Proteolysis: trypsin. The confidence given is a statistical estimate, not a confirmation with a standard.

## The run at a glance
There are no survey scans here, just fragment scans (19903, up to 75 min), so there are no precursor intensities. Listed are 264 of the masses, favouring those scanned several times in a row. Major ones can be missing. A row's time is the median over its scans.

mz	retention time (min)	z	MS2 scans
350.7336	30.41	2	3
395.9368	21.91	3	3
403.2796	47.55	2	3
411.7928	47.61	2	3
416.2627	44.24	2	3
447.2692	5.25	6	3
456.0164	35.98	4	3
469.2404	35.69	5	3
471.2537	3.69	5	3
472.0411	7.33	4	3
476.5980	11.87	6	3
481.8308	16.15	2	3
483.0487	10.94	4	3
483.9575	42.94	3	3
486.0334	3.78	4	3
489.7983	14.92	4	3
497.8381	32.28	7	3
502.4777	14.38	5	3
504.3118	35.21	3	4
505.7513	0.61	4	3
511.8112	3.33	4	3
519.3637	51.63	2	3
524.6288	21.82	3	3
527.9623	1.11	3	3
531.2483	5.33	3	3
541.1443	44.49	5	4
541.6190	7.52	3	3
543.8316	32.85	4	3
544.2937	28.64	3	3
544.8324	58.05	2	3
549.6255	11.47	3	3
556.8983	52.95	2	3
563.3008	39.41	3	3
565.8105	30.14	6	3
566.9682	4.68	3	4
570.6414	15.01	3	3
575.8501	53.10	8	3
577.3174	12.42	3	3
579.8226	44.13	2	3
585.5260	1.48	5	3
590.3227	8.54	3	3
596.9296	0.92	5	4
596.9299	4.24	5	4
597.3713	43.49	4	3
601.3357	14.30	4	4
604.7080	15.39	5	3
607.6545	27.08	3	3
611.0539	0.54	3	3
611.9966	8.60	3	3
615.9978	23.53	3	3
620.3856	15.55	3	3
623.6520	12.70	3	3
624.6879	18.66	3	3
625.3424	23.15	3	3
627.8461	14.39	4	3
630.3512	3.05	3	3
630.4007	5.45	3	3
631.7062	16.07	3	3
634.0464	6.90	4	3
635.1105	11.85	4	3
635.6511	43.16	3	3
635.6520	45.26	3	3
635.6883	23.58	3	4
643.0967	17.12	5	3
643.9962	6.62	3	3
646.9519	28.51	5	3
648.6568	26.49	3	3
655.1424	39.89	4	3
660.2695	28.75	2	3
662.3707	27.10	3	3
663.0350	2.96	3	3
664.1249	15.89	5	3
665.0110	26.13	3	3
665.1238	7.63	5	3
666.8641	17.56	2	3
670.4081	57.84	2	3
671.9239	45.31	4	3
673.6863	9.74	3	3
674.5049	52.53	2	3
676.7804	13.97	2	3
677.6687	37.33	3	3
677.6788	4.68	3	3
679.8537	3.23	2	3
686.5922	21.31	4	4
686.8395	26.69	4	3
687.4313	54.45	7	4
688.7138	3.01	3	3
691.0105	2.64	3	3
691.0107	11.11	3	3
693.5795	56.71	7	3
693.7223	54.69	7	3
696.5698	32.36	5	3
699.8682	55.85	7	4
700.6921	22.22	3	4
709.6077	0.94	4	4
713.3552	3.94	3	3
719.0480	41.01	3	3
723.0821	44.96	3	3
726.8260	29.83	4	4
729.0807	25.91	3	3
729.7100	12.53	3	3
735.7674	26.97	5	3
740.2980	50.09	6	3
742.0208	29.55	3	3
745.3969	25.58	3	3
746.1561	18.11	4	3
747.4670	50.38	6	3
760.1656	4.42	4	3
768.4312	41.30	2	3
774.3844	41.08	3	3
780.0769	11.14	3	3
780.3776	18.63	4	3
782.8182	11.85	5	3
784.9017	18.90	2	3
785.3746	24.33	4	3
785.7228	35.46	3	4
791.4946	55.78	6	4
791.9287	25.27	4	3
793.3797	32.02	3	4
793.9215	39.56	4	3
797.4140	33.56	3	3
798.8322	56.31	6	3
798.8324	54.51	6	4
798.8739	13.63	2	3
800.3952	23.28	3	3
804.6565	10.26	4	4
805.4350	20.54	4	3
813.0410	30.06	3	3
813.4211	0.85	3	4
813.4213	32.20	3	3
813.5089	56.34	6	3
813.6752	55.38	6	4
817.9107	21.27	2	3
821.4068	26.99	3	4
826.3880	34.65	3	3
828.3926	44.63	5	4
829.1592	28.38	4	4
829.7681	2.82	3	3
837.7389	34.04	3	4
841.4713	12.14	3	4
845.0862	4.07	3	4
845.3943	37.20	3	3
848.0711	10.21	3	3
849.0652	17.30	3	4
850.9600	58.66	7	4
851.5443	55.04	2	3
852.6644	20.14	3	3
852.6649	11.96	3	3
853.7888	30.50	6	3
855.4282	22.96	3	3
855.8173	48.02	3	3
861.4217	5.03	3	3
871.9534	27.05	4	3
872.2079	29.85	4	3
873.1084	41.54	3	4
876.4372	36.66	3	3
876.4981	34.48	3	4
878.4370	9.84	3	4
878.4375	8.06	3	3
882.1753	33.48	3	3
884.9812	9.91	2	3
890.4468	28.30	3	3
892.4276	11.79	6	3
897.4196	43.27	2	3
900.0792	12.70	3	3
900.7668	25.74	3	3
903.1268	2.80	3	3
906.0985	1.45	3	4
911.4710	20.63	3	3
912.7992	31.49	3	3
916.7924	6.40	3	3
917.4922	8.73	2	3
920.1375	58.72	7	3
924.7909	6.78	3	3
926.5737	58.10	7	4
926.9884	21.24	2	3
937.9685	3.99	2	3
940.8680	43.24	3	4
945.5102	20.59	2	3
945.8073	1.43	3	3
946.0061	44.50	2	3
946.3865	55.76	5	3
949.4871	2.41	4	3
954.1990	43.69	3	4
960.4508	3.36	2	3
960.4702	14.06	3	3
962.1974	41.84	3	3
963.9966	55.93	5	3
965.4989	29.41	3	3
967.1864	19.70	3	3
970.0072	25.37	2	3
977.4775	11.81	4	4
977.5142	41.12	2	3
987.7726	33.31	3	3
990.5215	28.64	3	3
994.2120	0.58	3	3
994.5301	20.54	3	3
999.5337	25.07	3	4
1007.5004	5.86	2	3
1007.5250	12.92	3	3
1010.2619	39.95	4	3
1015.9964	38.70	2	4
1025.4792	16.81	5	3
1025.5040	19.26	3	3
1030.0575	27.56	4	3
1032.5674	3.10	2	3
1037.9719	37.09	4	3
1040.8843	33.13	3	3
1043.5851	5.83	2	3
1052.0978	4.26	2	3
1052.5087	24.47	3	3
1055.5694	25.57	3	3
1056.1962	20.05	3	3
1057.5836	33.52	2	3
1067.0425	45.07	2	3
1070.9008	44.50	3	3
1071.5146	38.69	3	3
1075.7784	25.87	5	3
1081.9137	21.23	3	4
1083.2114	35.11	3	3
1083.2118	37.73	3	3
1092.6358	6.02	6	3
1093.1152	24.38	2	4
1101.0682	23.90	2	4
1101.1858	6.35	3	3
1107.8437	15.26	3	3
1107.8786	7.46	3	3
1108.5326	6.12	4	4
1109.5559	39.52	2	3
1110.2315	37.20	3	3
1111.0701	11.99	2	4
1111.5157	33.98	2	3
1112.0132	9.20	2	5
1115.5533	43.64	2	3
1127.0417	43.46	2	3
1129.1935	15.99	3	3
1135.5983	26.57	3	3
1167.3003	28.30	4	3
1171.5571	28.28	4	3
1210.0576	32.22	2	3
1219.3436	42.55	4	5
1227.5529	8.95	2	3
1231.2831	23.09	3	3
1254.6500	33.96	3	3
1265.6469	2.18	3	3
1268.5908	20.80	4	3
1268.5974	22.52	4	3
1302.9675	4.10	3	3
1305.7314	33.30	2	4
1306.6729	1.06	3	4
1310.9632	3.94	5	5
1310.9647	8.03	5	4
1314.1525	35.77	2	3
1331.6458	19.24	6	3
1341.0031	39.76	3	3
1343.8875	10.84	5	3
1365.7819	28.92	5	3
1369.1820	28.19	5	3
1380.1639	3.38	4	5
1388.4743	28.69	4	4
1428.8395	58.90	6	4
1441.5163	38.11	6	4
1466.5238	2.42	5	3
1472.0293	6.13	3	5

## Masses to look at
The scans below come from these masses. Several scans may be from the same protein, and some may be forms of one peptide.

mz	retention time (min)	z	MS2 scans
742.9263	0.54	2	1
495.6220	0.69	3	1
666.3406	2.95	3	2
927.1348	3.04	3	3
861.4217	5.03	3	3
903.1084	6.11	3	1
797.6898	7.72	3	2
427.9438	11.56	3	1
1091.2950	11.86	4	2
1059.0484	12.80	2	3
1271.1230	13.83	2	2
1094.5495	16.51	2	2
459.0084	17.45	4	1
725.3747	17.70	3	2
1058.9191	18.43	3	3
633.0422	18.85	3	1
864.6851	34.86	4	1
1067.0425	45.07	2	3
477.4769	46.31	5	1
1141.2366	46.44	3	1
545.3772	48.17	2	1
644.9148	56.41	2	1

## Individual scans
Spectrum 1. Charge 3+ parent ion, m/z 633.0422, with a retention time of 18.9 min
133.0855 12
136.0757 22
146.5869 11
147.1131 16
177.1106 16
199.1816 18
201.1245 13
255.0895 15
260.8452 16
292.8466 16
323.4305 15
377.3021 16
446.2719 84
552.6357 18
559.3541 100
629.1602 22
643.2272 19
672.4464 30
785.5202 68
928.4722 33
What each peak is: 446.27 [y4], 559.35 [y5], 672.45 [y6], 785.52 [y7], 928.47 [b9], 201.12 [internal-LS]
Ranking:
- AKLEDLSGNIAILIGTLR	good, 90%

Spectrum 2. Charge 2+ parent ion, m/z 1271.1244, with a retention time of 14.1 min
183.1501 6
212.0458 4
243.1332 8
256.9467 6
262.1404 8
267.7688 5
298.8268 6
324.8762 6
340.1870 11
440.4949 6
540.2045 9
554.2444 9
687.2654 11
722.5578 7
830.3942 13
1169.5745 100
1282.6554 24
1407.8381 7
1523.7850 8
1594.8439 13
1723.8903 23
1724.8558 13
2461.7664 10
What each peak is: 262.14 [y2], 554.24 [y4], 830.39 [y6], 1169.57 [y9], 1282.66 [y10], 1523.79 [y12], 1594.84 [y13], 1723.89 [y14], 540.20 [b5-H2O], 687.27 [b6-H2O], 243.13 [internal-LE], 340.19 [internal-PIE]
Ranking:
- ENEQGFLEAQIIPIEYLEYDK	good, 90%

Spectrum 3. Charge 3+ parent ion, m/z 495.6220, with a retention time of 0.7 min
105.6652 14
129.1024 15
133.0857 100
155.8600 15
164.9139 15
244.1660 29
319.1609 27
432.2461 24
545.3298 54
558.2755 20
What each peak is: 319.16 [y3], 432.25 [y4], 545.33 [y5], 558.28 [b6], 129.10 [y1-H2O]
Ranking:
- LNAMGAVGLILLGDK	good, 90%

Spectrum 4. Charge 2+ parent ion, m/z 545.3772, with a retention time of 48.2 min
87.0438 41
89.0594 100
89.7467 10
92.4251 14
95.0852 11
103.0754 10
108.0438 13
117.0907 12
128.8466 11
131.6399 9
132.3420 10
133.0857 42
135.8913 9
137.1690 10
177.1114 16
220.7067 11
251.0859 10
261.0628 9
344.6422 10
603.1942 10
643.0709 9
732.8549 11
What each peak is: -
Ranking: none found

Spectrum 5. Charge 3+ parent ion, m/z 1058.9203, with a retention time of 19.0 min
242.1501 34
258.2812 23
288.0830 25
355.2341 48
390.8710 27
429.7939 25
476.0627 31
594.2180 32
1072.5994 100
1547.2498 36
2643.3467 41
What each peak is: 1072.60 [y10], 242.15 [b2], 355.23 [b3]
Ranking:
- QILIQQALGSNDPIVYVHLPIILDETSGK	tentative, 60%

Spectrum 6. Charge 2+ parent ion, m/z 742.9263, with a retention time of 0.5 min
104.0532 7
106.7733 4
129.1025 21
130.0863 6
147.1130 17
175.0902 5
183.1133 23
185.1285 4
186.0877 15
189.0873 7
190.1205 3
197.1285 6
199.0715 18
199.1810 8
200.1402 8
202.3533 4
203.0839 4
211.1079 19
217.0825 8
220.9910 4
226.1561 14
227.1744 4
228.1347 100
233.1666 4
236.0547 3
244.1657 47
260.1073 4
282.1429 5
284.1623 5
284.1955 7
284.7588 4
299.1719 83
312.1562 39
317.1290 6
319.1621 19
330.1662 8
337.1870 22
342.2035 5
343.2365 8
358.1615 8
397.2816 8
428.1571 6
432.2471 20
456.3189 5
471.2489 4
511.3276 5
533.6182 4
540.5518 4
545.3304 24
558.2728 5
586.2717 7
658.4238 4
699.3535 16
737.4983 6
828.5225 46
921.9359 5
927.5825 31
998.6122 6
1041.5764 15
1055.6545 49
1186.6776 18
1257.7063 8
The same neutral mass as scan 3, at another charge and at about the same time. Recurring here: that scan's b6, y3, y4 and y5.
What each peak is: 147.11 [y1], 319.16 [y3], 432.25 [y4], 545.33 [y5], 658.42 [y6], 828.52 [y8], 927.58 [y9], 998.61 [y10], 1055.65 [y11], 1186.68 [y12], 228.13 [b2], 299.17 [b3], 558.27 [b6], 129.10 [y1-H2O], 130.09 [y1-NH3], 211.11 [b2-NH3], 282.14 [b3-NH3], 200.14 [a2], 175.09 [internal-AM-CO], 186.09 [internal-NA], 199.18 [internal-LI-CO], 203.08 [internal-AM], 227.17 [internal-LI], 260.11 [internal-AMG], 284.20 [internal-GLI], 317.13 [internal-NAM], 397.28 [internal-GLIL], 104.05 [M immonium]
Ranking:
- LNAMGAVGLILLGDK	firm, 99%

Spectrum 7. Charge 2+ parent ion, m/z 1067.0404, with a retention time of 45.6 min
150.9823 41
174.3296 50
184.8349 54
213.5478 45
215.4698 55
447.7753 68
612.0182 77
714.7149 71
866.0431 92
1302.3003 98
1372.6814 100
What each peak is: 1372.68 [b11]
Ranking:
- RKWQC[Carbamidomethyl]GTIQVDMNLPER isolated at M+2	speculative, 25%

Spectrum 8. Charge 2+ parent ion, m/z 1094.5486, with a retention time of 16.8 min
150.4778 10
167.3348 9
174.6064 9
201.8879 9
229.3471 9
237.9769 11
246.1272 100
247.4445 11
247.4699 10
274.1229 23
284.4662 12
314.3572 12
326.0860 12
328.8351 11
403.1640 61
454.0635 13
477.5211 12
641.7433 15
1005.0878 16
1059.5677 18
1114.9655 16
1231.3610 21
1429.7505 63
What each peak is: 1429.75 [y12], 274.12 [b2], 403.16 [b3], 246.13 [a2]
Ranking:
- C[Carbamidomethyl]IELNEPIC[Carbamidomethyl]ILEDDITLK	tentative, 60%

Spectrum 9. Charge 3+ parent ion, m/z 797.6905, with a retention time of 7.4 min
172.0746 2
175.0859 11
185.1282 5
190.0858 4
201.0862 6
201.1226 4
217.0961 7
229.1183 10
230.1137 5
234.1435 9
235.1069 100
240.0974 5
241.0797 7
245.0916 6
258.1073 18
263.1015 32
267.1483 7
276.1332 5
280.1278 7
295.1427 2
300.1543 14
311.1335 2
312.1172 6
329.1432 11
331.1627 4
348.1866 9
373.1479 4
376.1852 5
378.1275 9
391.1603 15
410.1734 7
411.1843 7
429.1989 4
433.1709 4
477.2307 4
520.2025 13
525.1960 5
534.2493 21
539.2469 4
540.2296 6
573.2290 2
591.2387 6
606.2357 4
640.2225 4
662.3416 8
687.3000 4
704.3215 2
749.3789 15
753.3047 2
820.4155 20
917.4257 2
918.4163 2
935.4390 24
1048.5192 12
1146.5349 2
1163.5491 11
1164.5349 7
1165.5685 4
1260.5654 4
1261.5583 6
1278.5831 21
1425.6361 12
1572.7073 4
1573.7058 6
What each peak is: -
Ranking: unidentified

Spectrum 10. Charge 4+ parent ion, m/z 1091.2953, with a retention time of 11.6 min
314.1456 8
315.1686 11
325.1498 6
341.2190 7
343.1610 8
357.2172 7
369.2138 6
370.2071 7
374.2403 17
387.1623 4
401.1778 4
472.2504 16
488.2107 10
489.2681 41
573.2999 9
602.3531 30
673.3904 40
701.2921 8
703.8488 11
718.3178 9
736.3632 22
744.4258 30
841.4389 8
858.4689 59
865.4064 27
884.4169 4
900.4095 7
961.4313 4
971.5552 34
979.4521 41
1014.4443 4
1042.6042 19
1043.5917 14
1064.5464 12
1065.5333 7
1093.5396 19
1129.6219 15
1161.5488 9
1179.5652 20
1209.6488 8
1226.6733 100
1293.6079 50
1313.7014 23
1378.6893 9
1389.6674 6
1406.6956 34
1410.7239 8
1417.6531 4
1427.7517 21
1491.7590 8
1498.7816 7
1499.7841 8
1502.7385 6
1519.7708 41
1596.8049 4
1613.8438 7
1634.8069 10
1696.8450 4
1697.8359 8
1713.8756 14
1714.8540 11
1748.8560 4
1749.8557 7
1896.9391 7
What each peak is: -
Ranking: not identified

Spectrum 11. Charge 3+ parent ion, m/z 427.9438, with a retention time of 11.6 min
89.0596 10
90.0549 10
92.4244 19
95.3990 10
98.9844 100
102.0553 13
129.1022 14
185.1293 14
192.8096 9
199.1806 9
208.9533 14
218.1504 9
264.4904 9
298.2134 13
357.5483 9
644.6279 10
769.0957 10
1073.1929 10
What each peak is: 90.05 [y1], 218.15 [y2], 185.13 [b2], 298.21 [b3], 102.06 [E immonium]
Ranking:
- IALILAEILNKA	good, 90%

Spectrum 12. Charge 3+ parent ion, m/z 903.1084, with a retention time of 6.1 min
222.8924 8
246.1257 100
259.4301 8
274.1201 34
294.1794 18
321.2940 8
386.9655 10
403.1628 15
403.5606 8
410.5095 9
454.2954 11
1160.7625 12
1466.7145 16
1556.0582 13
What each peak is: 294.18 [y2], 274.12 [b2], 403.16 [b3], 1466.71 [b12-H2O], 246.13 [a2]
Ranking:
- C[Carbamidomethyl]IELNEPIC[Carbamidomethyl]ILEDDITLKEDFK	tentative, 60%

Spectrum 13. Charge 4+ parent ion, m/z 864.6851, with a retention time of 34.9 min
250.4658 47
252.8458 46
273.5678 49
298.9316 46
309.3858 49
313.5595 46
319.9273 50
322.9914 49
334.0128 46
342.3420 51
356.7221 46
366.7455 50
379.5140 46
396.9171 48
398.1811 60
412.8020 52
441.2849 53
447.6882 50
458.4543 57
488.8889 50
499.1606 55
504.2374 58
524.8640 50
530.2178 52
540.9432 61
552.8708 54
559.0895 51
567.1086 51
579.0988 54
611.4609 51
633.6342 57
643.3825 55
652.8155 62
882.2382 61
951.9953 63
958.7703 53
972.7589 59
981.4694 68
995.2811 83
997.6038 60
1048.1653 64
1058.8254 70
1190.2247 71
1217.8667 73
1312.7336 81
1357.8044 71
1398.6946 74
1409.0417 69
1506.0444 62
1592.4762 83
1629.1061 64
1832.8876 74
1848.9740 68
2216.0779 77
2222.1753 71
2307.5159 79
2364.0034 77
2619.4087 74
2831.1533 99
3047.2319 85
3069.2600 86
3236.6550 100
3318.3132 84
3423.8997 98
What each peak is: -
Ranking: not identified

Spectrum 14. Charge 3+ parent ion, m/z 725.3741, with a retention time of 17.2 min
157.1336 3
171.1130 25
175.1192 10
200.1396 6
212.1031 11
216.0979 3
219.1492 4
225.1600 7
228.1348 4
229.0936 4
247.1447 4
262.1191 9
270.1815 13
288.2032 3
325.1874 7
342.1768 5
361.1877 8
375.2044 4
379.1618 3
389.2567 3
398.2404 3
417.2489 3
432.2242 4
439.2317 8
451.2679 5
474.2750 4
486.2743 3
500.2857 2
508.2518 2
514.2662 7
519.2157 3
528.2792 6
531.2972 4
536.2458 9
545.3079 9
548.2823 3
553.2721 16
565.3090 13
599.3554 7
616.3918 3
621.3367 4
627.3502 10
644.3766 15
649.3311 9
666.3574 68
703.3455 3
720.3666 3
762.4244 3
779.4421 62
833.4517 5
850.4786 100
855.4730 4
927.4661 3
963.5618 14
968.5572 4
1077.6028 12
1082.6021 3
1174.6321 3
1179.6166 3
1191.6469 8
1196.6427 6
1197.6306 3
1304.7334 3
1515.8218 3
What each peak is: 545.31 [y5], 703.35 [y14++], 528.28 [y5-NH3]
Ranking:
- [Carbamidomethyl]-QDELLLEAFNSAVAANIGNK	tentative, 40%

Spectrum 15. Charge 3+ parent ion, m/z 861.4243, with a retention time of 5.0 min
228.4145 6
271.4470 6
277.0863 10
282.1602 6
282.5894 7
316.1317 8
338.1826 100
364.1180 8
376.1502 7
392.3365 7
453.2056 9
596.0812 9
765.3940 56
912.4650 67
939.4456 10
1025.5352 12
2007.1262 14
What each peak is: 338.18 [y2], 453.21 [y3], 765.39 [y7], 912.47 [y8], 1025.54 [y9], 316.13 [b3-H2O], 277.09 [internal-M[Oxidation]E], 364.12 [internal-SM[Oxidation]E]
Ranking:
- VSM[Oxidation]EGVEDRPGIAAEIFGALADYR	tentative, 40%

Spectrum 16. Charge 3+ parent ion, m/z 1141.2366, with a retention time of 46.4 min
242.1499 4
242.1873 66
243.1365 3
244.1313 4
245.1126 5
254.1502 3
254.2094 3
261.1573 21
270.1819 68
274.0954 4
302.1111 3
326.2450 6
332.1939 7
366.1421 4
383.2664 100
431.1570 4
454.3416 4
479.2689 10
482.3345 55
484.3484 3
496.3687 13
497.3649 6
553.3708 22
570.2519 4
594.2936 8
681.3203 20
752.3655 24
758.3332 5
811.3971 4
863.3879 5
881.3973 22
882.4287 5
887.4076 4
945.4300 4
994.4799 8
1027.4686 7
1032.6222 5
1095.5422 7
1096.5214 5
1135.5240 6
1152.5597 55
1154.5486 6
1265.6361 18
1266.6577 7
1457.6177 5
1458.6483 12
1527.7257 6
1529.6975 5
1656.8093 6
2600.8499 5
What each peak is: 261.16 [y2], 332.19 [y3], 479.27 [y4], 594.29 [y5], 681.32 [y6], 752.37 [y7], 881.40 [y8], 994.48 [y9], 1095.54 [y10], 1152.56 [y11], 1265.64 [y12], 1527.73 [y14], 270.18 [b2], 383.27 [b3], 482.33 [b4], 553.37 [b5], 244.13 [y2-NH3], 863.39 [y8-H2O], 1135.52 [y11-NH3], 242.19 [a2], 454.34 [a4], 242.15 [internal-LQ], 243.14 [internal-LE], 326.25 [internal-ILV], 431.16 [internal-DWE]
Ranking:
- [Carbamidomethyl]-VILVAPTAGAGDLQTDWEDFLGTLEASDFANK	fair, 75%

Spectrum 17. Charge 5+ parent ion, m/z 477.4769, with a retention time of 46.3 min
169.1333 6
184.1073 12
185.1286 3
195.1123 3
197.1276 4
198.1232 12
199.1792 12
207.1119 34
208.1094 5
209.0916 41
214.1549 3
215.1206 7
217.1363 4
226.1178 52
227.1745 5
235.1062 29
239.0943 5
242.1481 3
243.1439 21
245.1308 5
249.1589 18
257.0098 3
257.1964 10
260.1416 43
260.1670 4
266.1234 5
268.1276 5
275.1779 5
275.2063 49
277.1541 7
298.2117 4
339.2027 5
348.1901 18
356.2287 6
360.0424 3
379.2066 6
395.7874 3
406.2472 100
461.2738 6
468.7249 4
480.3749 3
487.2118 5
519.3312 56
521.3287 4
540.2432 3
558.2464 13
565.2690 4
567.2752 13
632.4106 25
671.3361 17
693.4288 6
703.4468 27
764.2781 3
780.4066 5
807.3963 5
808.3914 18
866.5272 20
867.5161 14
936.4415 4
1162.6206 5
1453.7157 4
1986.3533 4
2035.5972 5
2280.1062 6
What each peak is: -
Ranking: no reliable match

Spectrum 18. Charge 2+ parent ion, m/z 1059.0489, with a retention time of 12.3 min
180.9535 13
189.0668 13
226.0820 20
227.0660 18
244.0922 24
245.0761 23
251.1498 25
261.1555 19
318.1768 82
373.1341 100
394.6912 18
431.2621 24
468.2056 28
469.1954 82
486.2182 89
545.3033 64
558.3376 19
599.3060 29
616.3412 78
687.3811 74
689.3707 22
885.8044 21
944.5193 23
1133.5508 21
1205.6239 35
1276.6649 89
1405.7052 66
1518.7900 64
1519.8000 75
What each peak is: 261.16 [y2], 318.18 [y3], 431.26 [y4], 545.30 [y5], 616.34 [y6], 687.38 [y7], 944.52 [y10], 1205.62 [y12], 1276.66 [y13], 1405.71 [y14], 1518.79 [y15], 244.09 [b2], 373.13 [b3], 486.22 [b4], 599.31 [b5], 226.08 [b2-H2O], 227.07 [b2-NH3], 468.21 [b4-H2O], 469.20 [b4-NH3], 245.08 [internal-DE], 1519.80 [y15 M+1]
Ranking:
- QDELLLEAFNSAVAANIGNK	firm, 99%

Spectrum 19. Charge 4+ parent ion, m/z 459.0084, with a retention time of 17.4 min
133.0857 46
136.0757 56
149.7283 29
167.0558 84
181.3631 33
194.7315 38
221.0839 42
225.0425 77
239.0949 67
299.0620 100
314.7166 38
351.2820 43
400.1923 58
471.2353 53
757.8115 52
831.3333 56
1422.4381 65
What each peak is: 400.19 [b3], 471.24 [b4], 136.08 [Y immonium]
Ranking:
- RNEAYIGVLIDDLITK	tentative, 60%

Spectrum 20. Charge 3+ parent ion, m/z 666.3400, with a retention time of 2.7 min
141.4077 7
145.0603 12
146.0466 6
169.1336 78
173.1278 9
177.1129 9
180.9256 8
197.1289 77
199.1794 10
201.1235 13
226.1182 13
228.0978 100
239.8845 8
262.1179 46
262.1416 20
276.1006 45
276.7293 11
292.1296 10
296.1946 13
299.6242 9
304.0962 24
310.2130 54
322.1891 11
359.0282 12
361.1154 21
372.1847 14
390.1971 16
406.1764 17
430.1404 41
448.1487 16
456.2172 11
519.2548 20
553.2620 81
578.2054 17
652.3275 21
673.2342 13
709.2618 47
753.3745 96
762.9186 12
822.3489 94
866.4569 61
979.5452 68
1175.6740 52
What each peak is: -
Ranking: unknown

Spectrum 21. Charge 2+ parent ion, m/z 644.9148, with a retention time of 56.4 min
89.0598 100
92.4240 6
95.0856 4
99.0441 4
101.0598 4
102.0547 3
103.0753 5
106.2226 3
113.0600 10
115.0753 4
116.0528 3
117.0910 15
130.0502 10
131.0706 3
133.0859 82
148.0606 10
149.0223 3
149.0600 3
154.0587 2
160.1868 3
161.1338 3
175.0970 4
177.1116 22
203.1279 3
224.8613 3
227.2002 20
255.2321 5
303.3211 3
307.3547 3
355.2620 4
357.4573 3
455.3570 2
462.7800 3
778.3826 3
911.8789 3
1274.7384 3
What each peak is: -
Ranking: unassigned

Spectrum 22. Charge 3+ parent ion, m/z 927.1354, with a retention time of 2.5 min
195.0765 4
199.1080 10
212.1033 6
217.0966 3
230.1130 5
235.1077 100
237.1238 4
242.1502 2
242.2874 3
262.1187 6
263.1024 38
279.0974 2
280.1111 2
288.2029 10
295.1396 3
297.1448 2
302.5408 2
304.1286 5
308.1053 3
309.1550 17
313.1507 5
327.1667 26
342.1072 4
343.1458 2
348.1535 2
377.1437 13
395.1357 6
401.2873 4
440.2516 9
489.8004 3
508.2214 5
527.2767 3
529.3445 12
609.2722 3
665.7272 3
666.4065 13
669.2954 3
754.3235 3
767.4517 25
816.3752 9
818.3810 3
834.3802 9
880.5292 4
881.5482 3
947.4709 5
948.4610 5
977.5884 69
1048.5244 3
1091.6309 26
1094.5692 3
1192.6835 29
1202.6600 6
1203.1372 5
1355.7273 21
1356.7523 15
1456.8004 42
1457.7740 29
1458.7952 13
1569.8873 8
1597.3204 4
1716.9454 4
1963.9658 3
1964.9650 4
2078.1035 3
What each peak is: 288.20 [y2], 401.29 [y3], 529.34 [y4], 666.41 [y5], 767.45 [y6], 880.53 [y7], 977.59 [y8], 1091.63 [y9], 1192.68 [y10], 1355.73 [y11], 1456.80 [y12], 1569.89 [y13], 1716.95 [y14], 263.10 [b2], 377.14 [b3], 816.38 [b7], 1094.57 [y18-NH3++], 235.11 [a2], 199.11 [internal-PT], 212.10 [internal-NP], 230.11 [internal-TQ], 242.15 [internal-QL], 262.12 [internal-FN], 280.11 [internal-C[Carbamidomethyl]F-CO], 295.14 [internal-NPT-H2O], 308.11 [internal-C[Carbamidomethyl]F], 309.16 [internal-PTQ-H2O], 313.15 [internal-NPT], 327.17 [internal-PTQ], 395.14 [internal-SC[Carbamidomethyl]F], 440.25 [internal-PTQL], 508.22 [internal-LSC[Carbamidomethyl]F]
Ranking:
- DFNPTQLSC[Carbamidomethyl]FITYTNPITHQIIR	firm, 99%

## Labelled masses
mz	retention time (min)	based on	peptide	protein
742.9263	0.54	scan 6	LNAMGAVGLILLGDK	pta
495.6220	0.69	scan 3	LNAMGAVGLILLGDK	pta
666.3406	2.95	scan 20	unknown	-
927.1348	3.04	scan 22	DFNPTQLSC[Carbamidomethyl]FITYTNPITHQIIR	mnmG
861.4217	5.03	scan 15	VSM[Oxidation]EGVEDRPGIAAEIFGALADYR (only a guess)	-
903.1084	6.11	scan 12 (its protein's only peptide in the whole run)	C[Carbamidomethyl]IELNEPIC[Carbamidomethyl]ILEDDITLKEDFK (uncertain)	Lipooligosaccharide 5G8 epitope biosynthesis-associated protein (Lex2B) (A0A1Q9J9I2) (or a close relative), if the peptide is right (rests on one peptide)
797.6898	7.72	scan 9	unknown	-
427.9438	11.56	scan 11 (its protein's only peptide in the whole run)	IALILAEILNKA	a variant or close relative of selA (rests on one peptide)
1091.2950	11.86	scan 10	unknown	-
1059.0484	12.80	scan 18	QDELLLEAFNSAVAANIGNK	alpA
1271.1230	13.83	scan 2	ENEQGFLEAQIIPIEYLEYDK	lon
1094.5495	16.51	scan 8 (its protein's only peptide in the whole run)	C[Carbamidomethyl]IELNEPIC[Carbamidomethyl]ILEDDITLK (uncertain)	Lipooligosaccharide 5G8 epitope biosynthesis-associated protein (Lex2B) (A0A1Q9J9I2), if the peptide is right (rests on one peptide)
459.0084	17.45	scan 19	RNEAYIGVLIDDLITK (uncertain)	a variant or close relative of mnmG, if the peptide is right
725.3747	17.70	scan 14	[Carbamidomethyl]-QDELLLEAFNSAVAANIGNK (only a guess)	alpA, if the peptide is right
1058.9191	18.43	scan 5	QILIQQALGSNDPIVYVHLPIILDETSGK (uncertain)	a variant or close relative of gltX1, if the peptide is right
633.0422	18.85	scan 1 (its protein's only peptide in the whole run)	AKLEDLSGNIAILIGTLR	a variant or close relative of Apolipoprotein N-acyltransferase (A0A7K1NY39) (rests on one peptide)
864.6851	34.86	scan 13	unknown	-
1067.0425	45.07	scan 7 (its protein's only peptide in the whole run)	RKWQC[Carbamidomethyl]GTIQVDMNLPER isolated at M+2 (only a guess)	thrS, if the peptide is right (rests on one peptide)
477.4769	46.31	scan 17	unknown	-
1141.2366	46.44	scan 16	[Carbamidomethyl]-VILVAPTAGAGDLQTDWEDFLGTLEASDFANK (uncertain)	fldA, if the peptide is right
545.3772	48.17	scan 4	unknown	-
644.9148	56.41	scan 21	unknown	-